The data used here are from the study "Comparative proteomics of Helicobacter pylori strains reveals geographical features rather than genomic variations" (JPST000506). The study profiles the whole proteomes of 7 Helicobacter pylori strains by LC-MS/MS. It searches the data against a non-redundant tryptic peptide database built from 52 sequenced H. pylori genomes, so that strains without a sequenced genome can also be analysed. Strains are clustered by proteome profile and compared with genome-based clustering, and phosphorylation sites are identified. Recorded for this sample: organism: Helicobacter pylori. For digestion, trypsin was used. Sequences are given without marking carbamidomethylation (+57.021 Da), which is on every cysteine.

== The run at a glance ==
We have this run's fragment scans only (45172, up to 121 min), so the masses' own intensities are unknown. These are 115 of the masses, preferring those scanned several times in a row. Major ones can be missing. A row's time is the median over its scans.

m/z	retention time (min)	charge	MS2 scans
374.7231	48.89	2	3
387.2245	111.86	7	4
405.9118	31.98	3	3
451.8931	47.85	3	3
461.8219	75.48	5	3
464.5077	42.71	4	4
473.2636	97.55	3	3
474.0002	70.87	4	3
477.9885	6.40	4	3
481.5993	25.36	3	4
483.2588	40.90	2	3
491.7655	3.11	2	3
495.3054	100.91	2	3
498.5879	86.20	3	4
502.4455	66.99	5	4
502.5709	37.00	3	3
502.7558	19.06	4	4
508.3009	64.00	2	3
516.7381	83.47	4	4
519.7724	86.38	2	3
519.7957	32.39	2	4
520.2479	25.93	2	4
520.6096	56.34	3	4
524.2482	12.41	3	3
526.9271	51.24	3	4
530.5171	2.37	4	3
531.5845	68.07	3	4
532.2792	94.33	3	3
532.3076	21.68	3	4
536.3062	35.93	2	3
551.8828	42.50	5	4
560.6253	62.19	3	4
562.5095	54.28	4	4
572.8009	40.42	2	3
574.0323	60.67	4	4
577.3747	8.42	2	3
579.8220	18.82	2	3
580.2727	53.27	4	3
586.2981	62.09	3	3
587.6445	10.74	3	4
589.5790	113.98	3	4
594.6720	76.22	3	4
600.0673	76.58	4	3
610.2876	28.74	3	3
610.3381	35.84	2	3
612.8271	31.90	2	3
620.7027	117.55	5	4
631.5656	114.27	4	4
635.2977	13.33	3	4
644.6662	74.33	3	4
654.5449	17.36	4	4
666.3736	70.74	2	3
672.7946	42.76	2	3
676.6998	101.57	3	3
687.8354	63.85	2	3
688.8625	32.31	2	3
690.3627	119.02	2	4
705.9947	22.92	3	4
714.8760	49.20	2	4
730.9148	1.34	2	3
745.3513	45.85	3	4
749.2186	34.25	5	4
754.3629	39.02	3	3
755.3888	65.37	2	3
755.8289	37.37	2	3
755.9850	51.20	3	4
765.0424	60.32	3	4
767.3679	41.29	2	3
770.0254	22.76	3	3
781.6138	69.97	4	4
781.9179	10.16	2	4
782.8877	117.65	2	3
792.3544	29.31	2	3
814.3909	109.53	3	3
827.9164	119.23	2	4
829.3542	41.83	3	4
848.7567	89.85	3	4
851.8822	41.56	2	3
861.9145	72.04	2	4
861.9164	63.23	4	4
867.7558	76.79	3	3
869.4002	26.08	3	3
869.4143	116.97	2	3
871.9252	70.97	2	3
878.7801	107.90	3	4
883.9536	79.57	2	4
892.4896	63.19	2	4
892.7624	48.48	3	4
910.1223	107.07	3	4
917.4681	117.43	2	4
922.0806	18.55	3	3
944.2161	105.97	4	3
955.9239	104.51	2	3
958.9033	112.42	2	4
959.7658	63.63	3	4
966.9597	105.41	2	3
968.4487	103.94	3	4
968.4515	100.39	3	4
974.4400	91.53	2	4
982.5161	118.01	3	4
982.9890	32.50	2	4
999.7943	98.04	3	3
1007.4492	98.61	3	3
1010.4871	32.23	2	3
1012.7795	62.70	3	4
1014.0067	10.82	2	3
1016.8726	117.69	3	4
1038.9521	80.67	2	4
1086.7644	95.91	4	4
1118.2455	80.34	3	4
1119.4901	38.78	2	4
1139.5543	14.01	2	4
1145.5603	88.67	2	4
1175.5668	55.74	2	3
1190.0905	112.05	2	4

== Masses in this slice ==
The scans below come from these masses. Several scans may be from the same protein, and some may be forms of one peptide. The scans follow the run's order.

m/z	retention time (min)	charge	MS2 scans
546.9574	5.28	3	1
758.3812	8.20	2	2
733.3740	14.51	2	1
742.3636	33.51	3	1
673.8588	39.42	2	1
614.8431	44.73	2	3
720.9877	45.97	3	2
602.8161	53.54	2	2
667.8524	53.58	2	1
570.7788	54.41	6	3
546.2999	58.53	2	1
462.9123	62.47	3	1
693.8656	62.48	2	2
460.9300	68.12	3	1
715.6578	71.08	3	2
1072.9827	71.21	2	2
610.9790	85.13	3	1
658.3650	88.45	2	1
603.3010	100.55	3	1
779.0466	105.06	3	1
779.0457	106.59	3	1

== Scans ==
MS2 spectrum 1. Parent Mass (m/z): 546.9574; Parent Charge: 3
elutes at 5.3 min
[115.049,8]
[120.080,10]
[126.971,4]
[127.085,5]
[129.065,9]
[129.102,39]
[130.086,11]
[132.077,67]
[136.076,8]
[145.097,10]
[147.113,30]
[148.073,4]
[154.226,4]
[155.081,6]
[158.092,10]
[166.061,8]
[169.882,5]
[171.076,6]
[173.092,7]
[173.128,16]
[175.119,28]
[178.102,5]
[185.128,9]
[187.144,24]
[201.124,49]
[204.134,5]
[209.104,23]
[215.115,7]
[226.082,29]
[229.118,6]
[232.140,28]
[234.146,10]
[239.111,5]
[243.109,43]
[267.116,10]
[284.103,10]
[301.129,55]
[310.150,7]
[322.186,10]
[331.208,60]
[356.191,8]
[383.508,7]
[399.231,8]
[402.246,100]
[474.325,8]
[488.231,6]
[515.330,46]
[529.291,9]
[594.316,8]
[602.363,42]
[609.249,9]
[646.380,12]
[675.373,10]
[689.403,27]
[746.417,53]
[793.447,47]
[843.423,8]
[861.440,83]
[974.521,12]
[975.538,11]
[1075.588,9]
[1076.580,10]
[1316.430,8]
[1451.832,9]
Peak labels: 175.119: y1, 232.140: y2, 331.208: y3, 402.246: y4, 515.330: y5, 602.363: y6, 746.417: y8, 861.440: y9, 974.521: y10, 243.109: b2, 356.191: b3, 158.092: y1-NH3, 529.291: y11-H2O++, 226.082: b2-NH3, 215.115: a2, 173.128: internal SL-CO, 185.128: internal LA, 201.124: internal SL, 209.104: internal AH, 229.118: internal LN(deam), 310.150: internal AHT, 322.186: internal LAH
Peptide matches:
- NQLAHTLN(deam)GSSLAVGR | 99%
Source protein: Serine--tRNA ligase (serS, A0ABD7CET9)

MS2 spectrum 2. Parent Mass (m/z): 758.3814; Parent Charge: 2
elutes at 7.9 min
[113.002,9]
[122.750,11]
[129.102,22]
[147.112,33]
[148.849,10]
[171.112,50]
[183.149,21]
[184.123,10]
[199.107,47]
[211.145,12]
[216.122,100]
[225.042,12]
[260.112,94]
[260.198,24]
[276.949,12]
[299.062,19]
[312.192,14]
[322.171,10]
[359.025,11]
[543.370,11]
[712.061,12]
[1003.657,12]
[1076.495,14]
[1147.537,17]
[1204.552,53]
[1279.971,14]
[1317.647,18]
Peak labels: 147.112: y1, 260.198: y2, 1076.495: y9, 1147.537: y10, 1204.552: y11, 1317.647: y12, 199.107: b2, 312.192: b3, 129.102: y1-H2O, 171.112: a2, 183.149: internal PL-CO, 211.145: internal PL
Peptide matches:
- TPLGASEEDNIEIK | 90%
Source protein: Serine--tRNA ligase (serS, A0ABD7CET9)

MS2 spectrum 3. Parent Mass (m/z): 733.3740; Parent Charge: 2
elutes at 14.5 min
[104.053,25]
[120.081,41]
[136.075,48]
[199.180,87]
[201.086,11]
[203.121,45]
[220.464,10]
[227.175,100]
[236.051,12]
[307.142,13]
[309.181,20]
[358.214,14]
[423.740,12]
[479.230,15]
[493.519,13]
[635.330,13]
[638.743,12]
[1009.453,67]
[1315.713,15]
Peak labels: 307.142: y2, 479.230: y4, 635.330: y6, 1009.453: y10, 227.175: b2, 358.214: b3, 199.180: a2, 104.053: imm(M)
Peptide matches:
- LLMVGTSEGVATCK | 90%
Source protein: Potassium channel protein (EGV97_02945, A0A1V3A3V3)

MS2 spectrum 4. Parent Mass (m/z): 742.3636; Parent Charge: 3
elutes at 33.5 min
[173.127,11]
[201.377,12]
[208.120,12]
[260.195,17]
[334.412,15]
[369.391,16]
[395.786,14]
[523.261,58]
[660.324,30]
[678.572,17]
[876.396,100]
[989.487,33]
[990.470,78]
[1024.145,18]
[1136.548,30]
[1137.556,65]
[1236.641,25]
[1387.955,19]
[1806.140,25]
Peak labels: 523.261: y4, 660.324: y5, 876.396: y7, 989.487: y8, 1136.548: y9, 990.470: b8
Peptide matches:
- KQNQFSEQVFLSEHYNAR | 90%
Source protein: Ribosomal protein uS12 methylthiotransferase RimO (rimO, A0A4Y4WVT5)

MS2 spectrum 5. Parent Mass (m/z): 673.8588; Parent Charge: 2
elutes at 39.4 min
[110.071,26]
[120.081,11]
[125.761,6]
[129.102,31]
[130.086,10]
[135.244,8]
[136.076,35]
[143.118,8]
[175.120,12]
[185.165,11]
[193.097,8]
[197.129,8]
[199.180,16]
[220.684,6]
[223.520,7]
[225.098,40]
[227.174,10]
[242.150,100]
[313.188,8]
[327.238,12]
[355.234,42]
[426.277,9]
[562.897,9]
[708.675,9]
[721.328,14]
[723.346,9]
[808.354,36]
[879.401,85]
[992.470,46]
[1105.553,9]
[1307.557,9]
Peak labels: 175.120: y1, 721.328: y6, 808.354: y7, 879.401: y8, 992.470: y9, 1105.553: y10, 242.150: b3, 355.234: b4, 327.238: a4, 199.180: internal IL-CO, 227.174: internal IL
Peptide matches:
- GAILIASGCLSER | 99%
Source protein: Ribosomal protein uS12 methylthiotransferase RimO (rimO, A0A4Y4WVT5)

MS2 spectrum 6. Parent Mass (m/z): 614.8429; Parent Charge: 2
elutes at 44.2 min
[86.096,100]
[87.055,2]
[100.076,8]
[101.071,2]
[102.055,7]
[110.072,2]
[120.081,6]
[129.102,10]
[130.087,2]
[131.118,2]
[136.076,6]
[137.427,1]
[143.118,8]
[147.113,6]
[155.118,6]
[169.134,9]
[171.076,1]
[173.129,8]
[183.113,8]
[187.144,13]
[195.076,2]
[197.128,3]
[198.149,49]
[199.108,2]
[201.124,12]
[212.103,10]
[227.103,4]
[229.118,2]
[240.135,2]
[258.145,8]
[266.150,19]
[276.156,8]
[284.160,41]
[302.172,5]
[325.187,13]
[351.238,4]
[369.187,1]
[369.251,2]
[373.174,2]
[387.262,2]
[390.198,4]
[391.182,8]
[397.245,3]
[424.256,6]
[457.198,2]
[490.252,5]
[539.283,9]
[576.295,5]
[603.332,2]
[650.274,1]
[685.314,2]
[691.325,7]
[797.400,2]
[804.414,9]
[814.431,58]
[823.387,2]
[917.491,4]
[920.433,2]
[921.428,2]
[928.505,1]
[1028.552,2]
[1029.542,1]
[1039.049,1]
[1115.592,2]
Peak labels: 147.113: y1, 276.156: y2, 391.182: y3, 490.252: y4, 603.332: y5, 814.431: y7, 1028.552: y9, 1115.592: y10, 201.124: b2, 302.172: b3, 129.102: y1-H2O, 130.087: y1-NH3, 258.145: y2-H2O, 373.174: y3-H2O, 797.400: y7-NH3, 183.113: b2-H2O, 284.160: b3-H2O, 397.245: b4-H2O, 173.129: a2, 212.103: internal PN, 325.187: internal IPN, 424.256: internal PNLV, 539.283: internal PNLVD, 86.096: imm(L/I), 87.055: imm(N), 102.055: imm(E)
Peptide matches:
- LSTIPNLVDEK | 99%
Source protein: a variant or close relative of Serine--tRNA ligase (serS, A0ABD7CET9)

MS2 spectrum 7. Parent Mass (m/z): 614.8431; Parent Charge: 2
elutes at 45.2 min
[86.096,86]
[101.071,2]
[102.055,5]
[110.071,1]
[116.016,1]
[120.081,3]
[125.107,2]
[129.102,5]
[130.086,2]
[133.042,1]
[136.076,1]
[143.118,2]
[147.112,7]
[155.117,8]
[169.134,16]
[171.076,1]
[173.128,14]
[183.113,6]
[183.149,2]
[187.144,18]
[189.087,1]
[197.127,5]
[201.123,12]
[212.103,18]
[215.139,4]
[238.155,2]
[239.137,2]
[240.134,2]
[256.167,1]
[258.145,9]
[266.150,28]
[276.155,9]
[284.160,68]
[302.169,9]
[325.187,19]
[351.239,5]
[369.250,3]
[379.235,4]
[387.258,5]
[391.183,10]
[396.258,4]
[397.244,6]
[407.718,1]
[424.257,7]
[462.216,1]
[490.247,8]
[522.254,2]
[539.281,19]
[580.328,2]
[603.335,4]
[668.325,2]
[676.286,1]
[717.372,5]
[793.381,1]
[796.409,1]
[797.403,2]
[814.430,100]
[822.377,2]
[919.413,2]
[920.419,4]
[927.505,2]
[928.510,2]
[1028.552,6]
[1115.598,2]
Same precursor as scan 6. The peaks in common include that scan's y1, y2, y3, y4, y5, y7, y9 and y10.
Peak labels: 147.112: y1, 276.155: y2, 391.183: y3, 490.247: y4, 603.335: y5, 717.372: y6, 814.430: y7, 407.718: y7++, 927.505: y8, 1028.552: y9, 1115.598: y10, 201.123: b2, 302.169: b3, 129.102: y1-H2O, 130.086: y1-NH3, 258.145: y2-H2O, 796.409: y7-H2O, 797.403: y7-NH3, 183.113: b2-H2O, 284.160: b3-H2O, 397.244: b4-H2O, 173.128: a2, 171.076: internal ST-H2O, 187.144: internal TI-CO, 189.087: internal ST, 197.127: internal TI-H2O, 212.103: internal PN, 215.139: internal TI, 325.187: internal IPN, 424.257: internal PNLV, 539.281: internal PNLVD, 668.325: internal PNLVDE, 86.096: imm(L/I), 102.055: imm(E)
Peptide matches:
- LSTIPNLVDEK | 99%
Source protein: a variant or close relative of Serine--tRNA ligase (serS, A0ABD7CET9)

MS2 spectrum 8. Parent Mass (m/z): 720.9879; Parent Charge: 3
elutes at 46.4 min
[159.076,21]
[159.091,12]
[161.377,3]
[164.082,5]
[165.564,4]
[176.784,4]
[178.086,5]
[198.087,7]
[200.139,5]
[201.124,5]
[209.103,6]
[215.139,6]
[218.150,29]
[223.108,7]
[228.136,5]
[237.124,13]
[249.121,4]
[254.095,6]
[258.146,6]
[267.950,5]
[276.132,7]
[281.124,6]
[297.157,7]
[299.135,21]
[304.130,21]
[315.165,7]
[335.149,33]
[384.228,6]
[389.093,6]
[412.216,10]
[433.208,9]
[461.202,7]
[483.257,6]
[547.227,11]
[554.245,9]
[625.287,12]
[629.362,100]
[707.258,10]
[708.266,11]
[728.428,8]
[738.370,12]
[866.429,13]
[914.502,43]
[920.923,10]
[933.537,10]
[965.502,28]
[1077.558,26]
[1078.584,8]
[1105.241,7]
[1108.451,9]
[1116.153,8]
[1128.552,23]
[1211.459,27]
Peak labels: 218.150: y2, 629.362: y6, 728.428: y7, 914.502: y9, 1077.558: y10, 159.076: b2, 200.139: y2-H2O, 201.124: y2-NH3, 258.146: y5-NH3++, 304.130: b3-H2O, 708.266: b12-H2O++, 281.124: internal PSN-H2O, 299.135: internal PSN, 412.216: internal PSNI, 483.257: internal PSNIA
Peptide matches:
- GTYSM(ox)EFDHYGEVPSNIAK | 90%
Source protein: Elongation factor G (fusA, P56002)
Probably co-isolated: QSVYVQLAYDEK [z=2] - 315.165: b3, 554.245: y4, 625.287: y5, 738.370: y6, 866.429: y7, 1128.552: y9

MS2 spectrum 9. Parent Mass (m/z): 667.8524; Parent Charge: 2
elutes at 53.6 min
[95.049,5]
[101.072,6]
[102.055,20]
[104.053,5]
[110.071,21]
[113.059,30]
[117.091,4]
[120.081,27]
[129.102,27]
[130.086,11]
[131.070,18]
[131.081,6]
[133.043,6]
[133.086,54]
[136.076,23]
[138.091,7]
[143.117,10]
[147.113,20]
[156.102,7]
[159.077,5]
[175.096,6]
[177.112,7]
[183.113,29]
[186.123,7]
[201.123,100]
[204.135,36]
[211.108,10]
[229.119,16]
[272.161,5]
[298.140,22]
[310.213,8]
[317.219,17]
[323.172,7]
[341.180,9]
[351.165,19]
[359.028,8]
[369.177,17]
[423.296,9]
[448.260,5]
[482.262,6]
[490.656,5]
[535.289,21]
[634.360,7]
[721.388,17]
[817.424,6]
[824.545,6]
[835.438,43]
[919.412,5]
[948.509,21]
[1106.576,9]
Peak labels: 147.113: y1, 204.135: y2, 317.219: y3, 448.260: y4, 535.289: y5, 634.360: y6, 721.388: y7, 835.438: y8, 948.509: y9, 1106.576: y11, 229.119: b2, 129.102: y1-H2O, 130.086: y1-NH3, 186.123: y2-H2O, 817.424: y8-H2O, 211.108: b2-H2O, 298.140: b3-H2O, 369.177: b4-H2O, 482.262: b5-H2O, 102.055: a1, 201.123: a2, 131.081: internal SA-CO, 159.077: internal SA, 272.161: internal SAL, 104.053: imm(M)
Peptide matches:
- EVSALNSVSMIGK | 99%
Source protein: Basal-body rod modification protein FlgD (flgD, A0A377RUD8)

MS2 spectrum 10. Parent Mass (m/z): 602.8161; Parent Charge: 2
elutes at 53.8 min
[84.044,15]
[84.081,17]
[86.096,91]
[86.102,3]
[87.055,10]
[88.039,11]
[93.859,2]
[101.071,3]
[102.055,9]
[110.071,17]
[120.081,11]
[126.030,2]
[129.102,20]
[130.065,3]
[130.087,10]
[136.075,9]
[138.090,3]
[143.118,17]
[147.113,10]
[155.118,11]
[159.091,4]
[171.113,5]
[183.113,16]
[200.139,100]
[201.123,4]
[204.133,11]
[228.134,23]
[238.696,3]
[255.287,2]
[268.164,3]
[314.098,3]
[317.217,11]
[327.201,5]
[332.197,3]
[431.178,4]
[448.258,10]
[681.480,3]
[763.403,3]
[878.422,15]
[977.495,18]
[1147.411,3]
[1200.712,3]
Peak labels: 147.113: y1, 204.133: y2, 317.217: y3, 448.258: y4, 763.403: y7, 878.422: y8, 977.495: y9, 228.134: b2, 327.201: b3, 129.102: y1-H2O, 130.087: y1-NH3, 87.055: a1, 200.139: a2, 143.118: internal LG-CO, 171.113: internal LG, 431.178: internal VDSE, 84.044: imm(E-H2O), 84.081: imm(K-NH3), 86.096: imm(L/I), 88.039: imm(D), 102.055: imm(E)
Peptide matches:
- NLVDSEVMLGK | 99%
Source protein: Ribosomal protein uS12 methylthiotransferase RimO (rimO, A0A4Y4WVT5)

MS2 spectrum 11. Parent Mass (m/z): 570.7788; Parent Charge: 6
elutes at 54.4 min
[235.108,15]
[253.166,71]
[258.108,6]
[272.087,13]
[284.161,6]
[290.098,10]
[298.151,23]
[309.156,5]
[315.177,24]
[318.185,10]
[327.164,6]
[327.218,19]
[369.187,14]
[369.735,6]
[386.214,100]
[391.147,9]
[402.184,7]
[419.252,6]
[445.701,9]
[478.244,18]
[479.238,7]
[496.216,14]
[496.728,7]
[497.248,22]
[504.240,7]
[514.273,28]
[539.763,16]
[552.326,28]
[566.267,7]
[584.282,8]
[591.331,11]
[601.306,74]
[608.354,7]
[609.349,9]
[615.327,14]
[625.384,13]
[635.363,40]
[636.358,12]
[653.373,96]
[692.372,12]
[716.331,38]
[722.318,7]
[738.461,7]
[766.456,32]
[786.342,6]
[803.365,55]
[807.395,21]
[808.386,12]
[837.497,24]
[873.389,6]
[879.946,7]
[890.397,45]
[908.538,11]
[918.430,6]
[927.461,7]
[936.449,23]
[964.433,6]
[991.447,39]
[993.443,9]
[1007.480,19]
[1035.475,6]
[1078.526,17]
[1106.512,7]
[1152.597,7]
Peak labels: none
Peptide matches: unknown

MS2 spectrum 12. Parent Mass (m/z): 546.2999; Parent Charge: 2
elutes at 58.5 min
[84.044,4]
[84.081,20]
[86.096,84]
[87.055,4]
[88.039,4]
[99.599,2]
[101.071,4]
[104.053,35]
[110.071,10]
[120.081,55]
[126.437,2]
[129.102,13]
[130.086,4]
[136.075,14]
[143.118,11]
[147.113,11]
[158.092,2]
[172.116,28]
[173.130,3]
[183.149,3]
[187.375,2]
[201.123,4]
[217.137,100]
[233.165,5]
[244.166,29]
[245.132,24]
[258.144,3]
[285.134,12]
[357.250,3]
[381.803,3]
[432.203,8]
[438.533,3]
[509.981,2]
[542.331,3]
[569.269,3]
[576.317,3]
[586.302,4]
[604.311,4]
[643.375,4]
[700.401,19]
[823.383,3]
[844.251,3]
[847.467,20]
Peak labels: 147.113: y1, 244.166: y2, 357.250: y3, 542.331: y5, 643.375: y6, 700.401: y7, 847.467: y8, 245.132: b2, 129.102: y1-H2O, 130.086: y1-NH3, 217.137: a2, 84.044: imm(Q-NH3), 84.081: imm(K-NH3), 86.096: imm(L/I), 101.071: imm(Q), 104.053: imm(M), 120.081: imm(F)
Peptide matches:
- MLFGTGQLPK | 99%
Source protein: Serine--tRNA ligase (serS, A0ABD7CET9)

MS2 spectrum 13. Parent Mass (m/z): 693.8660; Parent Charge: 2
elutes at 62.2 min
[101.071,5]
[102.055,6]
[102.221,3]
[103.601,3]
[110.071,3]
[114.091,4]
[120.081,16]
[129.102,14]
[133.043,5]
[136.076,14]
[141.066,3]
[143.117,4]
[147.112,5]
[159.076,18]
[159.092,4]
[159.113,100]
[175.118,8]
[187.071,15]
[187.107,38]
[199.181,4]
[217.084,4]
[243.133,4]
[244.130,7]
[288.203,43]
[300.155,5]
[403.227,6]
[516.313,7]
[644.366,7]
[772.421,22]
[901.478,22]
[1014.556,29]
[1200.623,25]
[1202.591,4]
Peak labels: 175.118: y1, 288.203: y2, 403.227: y3, 516.313: y4, 644.366: y5, 772.421: y6, 901.478: y7, 1014.556: y8, 1200.623: y10, 187.107: b2, 244.130: b3, 159.113: a2, 159.076: internal GE-CO, 187.071: internal GE, 243.133: internal EL, 300.155: internal GEL, 101.071: imm(Q), 102.055: imm(E)
Peptide matches:
- SVGELEQQIDLR | 99%
Source protein: Serine--tRNA ligase (serS, A0ABD7CET9)

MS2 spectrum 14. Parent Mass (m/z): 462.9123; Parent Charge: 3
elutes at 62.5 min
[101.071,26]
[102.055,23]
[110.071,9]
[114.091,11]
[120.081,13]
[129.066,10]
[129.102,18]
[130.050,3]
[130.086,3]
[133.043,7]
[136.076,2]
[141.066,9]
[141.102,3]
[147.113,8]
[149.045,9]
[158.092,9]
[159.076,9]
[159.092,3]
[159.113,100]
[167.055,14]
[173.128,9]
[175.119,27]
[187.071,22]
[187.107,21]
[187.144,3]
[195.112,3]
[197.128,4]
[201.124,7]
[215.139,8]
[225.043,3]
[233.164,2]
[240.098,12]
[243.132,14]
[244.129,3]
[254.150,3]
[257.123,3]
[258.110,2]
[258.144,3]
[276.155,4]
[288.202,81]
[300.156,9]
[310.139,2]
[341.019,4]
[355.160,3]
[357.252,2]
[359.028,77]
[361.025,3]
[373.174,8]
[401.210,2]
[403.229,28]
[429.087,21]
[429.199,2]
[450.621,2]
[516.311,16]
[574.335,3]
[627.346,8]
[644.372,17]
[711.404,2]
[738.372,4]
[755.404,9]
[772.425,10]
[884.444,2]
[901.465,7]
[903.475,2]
The same neutral mass as scan 13, at another charge and at about the same time. Recurring here: scan 13's b3, y1, y2, y3, y4, y5, y6 and y7.
Peak labels: 175.119: y1, 288.202: y2, 403.229: y3, 516.311: y4, 644.372: y5, 772.425: y6, 901.465: y7, 187.107: b2, 244.129: b3, 373.174: b4, 158.092: y1-NH3, 627.346: y5-NH3, 755.404: y6-NH3, 884.444: y7-NH3, 355.160: b4-H2O, 159.113: a2, 159.076: internal GE-CO, 187.071: internal GE, 215.139: internal EL-CO, 240.098: internal EQ-H2O, 243.132: internal EL, 257.123: internal QQ, 258.110: internal EQ, 300.156: internal GEL, 429.199: internal GELE, 101.071: imm(Q), 102.055: imm(E)
Peptide matches:
- SVGELEQQIDLR | 99%
Source protein: Serine--tRNA ligase (serS, A0ABD7CET9)

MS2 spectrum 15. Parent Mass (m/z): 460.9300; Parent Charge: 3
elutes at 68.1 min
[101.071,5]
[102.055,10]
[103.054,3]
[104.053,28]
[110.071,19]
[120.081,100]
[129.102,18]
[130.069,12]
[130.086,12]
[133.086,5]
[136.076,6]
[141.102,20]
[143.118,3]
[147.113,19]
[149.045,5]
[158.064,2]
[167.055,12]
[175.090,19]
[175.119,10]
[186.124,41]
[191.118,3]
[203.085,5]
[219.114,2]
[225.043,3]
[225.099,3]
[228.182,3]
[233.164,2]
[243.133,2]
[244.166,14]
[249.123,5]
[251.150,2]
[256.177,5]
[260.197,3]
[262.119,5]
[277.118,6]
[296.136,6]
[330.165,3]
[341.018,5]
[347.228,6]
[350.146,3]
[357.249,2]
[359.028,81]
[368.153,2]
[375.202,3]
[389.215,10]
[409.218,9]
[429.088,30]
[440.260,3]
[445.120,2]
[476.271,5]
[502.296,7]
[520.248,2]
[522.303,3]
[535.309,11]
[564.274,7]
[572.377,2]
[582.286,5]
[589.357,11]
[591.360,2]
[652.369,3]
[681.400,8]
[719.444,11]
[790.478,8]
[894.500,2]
Peak labels: 147.113: y1, 260.197: y2, 347.228: y3, 476.271: y4, 589.357: y5, 368.153: b3, 582.286: b5, 129.102: y1-H2O, 130.086: y1-NH3, 350.146: b3-H2O, 564.274: b5-H2O, 102.055: a1, 110.071: imm(H)
Peptide matches:
- ETHITPLLESLK | 99%
Source protein: Glycosyltransferase family 25 protein (EGV97_08190, A0A7Z6UZB8)

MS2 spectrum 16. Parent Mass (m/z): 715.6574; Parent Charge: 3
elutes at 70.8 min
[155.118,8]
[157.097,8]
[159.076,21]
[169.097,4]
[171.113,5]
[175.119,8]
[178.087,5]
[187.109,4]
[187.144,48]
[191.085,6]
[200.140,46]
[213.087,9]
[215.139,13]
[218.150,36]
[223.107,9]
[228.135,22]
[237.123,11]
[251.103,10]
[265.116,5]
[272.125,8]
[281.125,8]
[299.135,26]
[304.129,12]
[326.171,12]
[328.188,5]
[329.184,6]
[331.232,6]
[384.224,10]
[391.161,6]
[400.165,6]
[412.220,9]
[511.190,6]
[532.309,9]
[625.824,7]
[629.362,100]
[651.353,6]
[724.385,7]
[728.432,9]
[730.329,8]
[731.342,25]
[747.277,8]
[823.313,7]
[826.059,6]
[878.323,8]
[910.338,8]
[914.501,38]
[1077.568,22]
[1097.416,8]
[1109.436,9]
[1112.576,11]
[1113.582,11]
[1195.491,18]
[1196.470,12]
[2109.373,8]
Relative to scan 8, the neutral mass is about 15.99 Da lighter. The peaks in common include scan 8's b2, y2, y6, y7, y9 and y10.
Peak labels: 218.150: y2, 331.232: y3, 532.309: y5, 629.362: y6, 728.432: y7, 914.501: y9, 1077.568: y10, 159.076: b2, 200.140: y2-H2O, 304.129: b3-H2O, 391.161: b4-H2O, 281.125: internal PSN-H2O, 299.135: internal PSN, 326.171: internal EVP, 400.165: internal FDH, 412.220: internal PSNI, 511.190: internal YSME
Peptide matches:
- GTYSMEFDHYGEVPSNIAK | 90%
Source protein: Elongation factor G (fusA, P56002)

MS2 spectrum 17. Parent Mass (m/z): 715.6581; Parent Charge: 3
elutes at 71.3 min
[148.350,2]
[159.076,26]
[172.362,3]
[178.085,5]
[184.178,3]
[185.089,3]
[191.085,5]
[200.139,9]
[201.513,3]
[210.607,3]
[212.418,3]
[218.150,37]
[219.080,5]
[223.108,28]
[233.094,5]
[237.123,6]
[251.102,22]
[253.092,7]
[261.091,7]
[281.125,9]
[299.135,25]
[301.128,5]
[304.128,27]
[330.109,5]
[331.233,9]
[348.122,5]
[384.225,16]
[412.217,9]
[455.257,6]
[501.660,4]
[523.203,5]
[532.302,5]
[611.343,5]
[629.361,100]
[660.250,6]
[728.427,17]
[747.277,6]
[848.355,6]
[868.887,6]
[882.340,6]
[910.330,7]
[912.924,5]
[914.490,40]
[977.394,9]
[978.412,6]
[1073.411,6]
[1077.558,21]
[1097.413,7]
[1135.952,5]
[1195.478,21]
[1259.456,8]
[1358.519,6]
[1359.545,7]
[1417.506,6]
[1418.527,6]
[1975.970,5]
The same precursor as scan 16. Recurring here: scan 16's b2, y2, y3, y5, y6, y7, y9 and y10.
Peak labels: 218.150: y2, 331.233: y3, 532.302: y5, 629.361: y6, 728.427: y7, 914.490: y9, 1077.558: y10, 868.887: y15++, 159.076: b2, 200.139: y2-H2O, 611.343: y6-H2O, 304.128: b3-H2O, 191.085: internal SM-CO, 219.080: internal SM, 223.108: internal YS-CO, 233.094: internal ME-CO, 251.102: internal YS, 253.092: internal DH, 261.091: internal ME, 281.125: internal PSN-H2O, 299.135: internal PSN, 301.128: internal HY, 330.109: internal SME-H2O, 348.122: internal SME, 412.217: internal PSNI
Peptide matches:
- GTYSMEFDHYGEVPSNIAK | 99%
Source protein: Elongation factor G (fusA, P56002)

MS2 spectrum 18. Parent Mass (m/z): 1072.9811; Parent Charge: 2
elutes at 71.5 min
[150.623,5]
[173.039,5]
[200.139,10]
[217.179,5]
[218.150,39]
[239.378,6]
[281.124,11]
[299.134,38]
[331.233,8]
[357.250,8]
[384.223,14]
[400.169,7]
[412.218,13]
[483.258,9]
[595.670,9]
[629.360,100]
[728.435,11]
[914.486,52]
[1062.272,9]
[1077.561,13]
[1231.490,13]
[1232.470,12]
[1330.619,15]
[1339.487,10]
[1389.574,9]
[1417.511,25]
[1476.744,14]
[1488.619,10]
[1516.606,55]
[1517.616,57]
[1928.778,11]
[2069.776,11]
Same neutral mass as scan 16, at another charge. Shared peaks include scan 16's y2, y3, y6, y7, y9 and y10.
Peak labels: 218.150: y2, 331.233: y3, 629.360: y6, 728.435: y7, 914.486: y9, 1077.561: y10, 1231.490: b10, 1417.511: b12, 1516.606: b13, 200.139: y2-H2O, 281.124: internal PSN-H2O, 299.134: internal PSN, 412.218: internal PSNI, 483.258: internal PSNIA, 1517.616: b13 isotope
Peptide matches:
- GTYSMEFDHYGEVPSNIAK | 90%
Source protein: Elongation factor G (fusA, P56002)

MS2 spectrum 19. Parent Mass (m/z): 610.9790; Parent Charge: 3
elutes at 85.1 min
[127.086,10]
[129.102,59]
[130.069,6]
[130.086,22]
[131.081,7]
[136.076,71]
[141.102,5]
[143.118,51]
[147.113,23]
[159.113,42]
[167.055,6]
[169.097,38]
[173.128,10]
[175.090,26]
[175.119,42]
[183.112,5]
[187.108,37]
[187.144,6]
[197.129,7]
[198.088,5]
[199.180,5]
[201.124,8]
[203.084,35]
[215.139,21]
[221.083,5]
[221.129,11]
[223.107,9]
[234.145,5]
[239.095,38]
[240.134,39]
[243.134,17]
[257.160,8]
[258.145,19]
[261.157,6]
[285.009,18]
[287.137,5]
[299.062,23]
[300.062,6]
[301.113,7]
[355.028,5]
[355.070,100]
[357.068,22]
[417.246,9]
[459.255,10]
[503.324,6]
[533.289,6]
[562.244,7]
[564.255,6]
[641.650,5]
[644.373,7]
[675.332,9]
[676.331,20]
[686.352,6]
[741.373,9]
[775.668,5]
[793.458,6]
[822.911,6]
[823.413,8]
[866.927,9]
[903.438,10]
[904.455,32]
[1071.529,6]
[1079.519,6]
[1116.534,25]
Peak labels: 175.119: y1, 417.246: y3, 644.373: y5, 904.455: y7, 1116.534: y9, 686.352: y11++, 822.911: y14++, 187.108: b2, 258.145: b3, 287.137: y2-NH3, 169.097: b2-H2O, 240.134: b3-H2O, 159.113: a2, 823.413: y14++ isotope
Peptide matches:
- VSAMAVRPDMENILER | 99%
Source protein: Potassium channel protein (EGV97_02945, A0A1V3A3V3)

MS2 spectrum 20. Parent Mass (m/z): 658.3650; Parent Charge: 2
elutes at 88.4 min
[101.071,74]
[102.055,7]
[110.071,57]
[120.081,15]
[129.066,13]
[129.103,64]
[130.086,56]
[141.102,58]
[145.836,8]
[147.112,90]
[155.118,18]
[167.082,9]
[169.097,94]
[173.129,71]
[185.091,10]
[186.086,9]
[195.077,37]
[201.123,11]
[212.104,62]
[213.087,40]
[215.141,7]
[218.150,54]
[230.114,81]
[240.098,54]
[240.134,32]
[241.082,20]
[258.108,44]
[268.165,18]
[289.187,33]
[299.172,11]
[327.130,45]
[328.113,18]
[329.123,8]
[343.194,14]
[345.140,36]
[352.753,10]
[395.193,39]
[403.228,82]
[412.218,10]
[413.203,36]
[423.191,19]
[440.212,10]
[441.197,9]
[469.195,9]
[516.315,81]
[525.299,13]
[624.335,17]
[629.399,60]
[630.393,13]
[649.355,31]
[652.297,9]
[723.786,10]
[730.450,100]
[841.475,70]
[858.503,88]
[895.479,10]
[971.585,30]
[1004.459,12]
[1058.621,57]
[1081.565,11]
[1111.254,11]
Peak labels: 147.112: y1, 218.150: y2, 289.187: y3, 403.228: y4, 516.315: y5, 629.399: y6, 730.450: y7, 858.503: y8, 971.585: y9, 1058.621: y10, 258.108: b2, 345.140: b3, 129.103: y1-H2O, 130.086: y1-NH3, 201.123: y2-NH3, 841.475: y8-NH3, 240.098: b2-H2O, 241.082: b2-NH3, 327.130: b3-H2O, 328.113: b3-NH3, 440.212: b4-H2O, 441.197: b4-NH3, 895.479: b8-H2O, 101.071: a1, 230.114: a2, 649.355: p-H2O++, 186.086: internal NA, 215.141: internal TI, 299.172: internal LNA, 102.055: imm(E)
Peptide matches:
- QESIQTILNAAK | 99%
Source protein: Ribosomal protein uS12 methylthiotransferase RimO (rimO, A0A4Y4WVT5)

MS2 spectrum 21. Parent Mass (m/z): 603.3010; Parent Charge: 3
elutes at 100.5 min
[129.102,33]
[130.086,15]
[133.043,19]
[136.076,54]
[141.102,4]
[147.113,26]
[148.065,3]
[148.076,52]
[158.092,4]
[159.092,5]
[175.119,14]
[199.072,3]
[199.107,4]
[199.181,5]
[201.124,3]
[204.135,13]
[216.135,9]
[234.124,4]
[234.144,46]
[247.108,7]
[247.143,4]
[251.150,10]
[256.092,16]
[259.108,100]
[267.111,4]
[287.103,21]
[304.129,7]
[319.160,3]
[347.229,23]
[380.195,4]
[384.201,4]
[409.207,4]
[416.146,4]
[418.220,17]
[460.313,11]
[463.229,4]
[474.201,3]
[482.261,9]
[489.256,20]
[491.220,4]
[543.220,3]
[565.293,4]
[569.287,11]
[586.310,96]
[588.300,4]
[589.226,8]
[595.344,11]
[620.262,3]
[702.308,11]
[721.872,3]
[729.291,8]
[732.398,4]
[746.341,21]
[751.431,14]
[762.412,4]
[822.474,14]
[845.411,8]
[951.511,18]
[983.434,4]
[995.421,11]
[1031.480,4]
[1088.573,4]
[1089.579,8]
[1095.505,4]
Peak labels: none
Peptide matches: no reliable match

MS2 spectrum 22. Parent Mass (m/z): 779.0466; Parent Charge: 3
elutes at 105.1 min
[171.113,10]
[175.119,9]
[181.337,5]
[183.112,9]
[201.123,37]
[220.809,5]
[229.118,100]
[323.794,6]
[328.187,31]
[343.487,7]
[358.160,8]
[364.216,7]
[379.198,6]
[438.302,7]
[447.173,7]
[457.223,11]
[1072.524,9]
Peak labels: 175.119: y1, 229.118: b2, 328.187: b3, 457.223: b4, 201.123: a2, 171.113: internal IG, 358.160: internal EVE
Peptide matches:
- VEVEVPEEYM(ox)GDVIGDLNRR | 60%
Source protein: Elongation factor G (fusA, P56002), if the peptide is right

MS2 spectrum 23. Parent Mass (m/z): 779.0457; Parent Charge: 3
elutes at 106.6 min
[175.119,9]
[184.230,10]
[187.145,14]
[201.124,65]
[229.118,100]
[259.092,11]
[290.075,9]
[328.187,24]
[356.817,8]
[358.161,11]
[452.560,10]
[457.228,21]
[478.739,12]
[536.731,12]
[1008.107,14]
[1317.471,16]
Peak labels: 175.119: y1, 229.118: b2, 328.187: b3, 457.228: b4, 201.124: a2, 259.092: internal EE, 358.161: internal EVE
Peptide matches:
- VEVEVPEEYM(ox)GDVIGDLNRR | 60%
Source protein: Elongation factor G (fusA, P56002), if the peptide is right

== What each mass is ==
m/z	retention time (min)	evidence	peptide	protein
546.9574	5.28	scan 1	NQLAHTLN(deam)GSSLAVGR	serS
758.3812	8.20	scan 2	TPLGASEEDNIEIK	serS
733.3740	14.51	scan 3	LLMVGTSEGVATCK	Potassium channel protein (A0A1V3A3V3)
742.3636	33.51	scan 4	KQNQFSEQVFLSEHYNAR	rimO
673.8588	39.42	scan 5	GAILIASGCLSER	rimO
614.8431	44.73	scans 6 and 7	LSTIPNLVDEK	a variant or close relative of serS
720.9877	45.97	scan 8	GTYSM(ox)EFDHYGEVPSNIAK	fusA
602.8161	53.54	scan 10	NLVDSEVMLGK	rimO
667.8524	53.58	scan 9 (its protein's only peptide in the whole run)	EVSALNSVSMIGK	flgD (rests on one peptide)
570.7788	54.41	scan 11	unknown	-
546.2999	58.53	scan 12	MLFGTGQLPK	serS
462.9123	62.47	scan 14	SVGELEQQIDLR	serS
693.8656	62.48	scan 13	SVGELEQQIDLR	serS
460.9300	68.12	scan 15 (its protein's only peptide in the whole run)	ETHITPLLESLK	Glycosyltransferase family 25 protein (A0A7Z6UZB8) (rests on one peptide)
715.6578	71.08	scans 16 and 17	GTYSMEFDHYGEVPSNIAK	fusA
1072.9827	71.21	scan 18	GTYSMEFDHYGEVPSNIAK	fusA
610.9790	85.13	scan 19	VSAMAVRPDMENILER	Potassium channel protein (A0A1V3A3V3)
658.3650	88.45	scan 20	QESIQTILNAAK	rimO
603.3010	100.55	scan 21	unknown	-
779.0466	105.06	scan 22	VEVEVPEEYM(ox)GDVIGDLNRR (uncertain)	fusA, if the peptide is right
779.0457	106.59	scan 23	VEVEVPEEYM(ox)GDVIGDLNRR (uncertain)	fusA, if the peptide is right

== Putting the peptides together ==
- Scans 1, 2, 6, 7, 12, 13 and 14: 5 peptides of Serine--tRNA ligase (serS, A0ABD7CET9) or of its close relatives.
- Scans 3 and 19: 2 peptides of Potassium channel protein (EGV97_02945, A0A1V3A3V3). These scans cover residues 267-282 and 348-361 of its 378 residues.
- Scans 4, 5, 10 and 20: 4 peptides of Ribosomal protein uS12 methylthiotransferase RimO (rimO, A0A4Y4WVT5). These scans cover residues 19-29, 58-69, 74-86 and 117-134 of its 439 residues.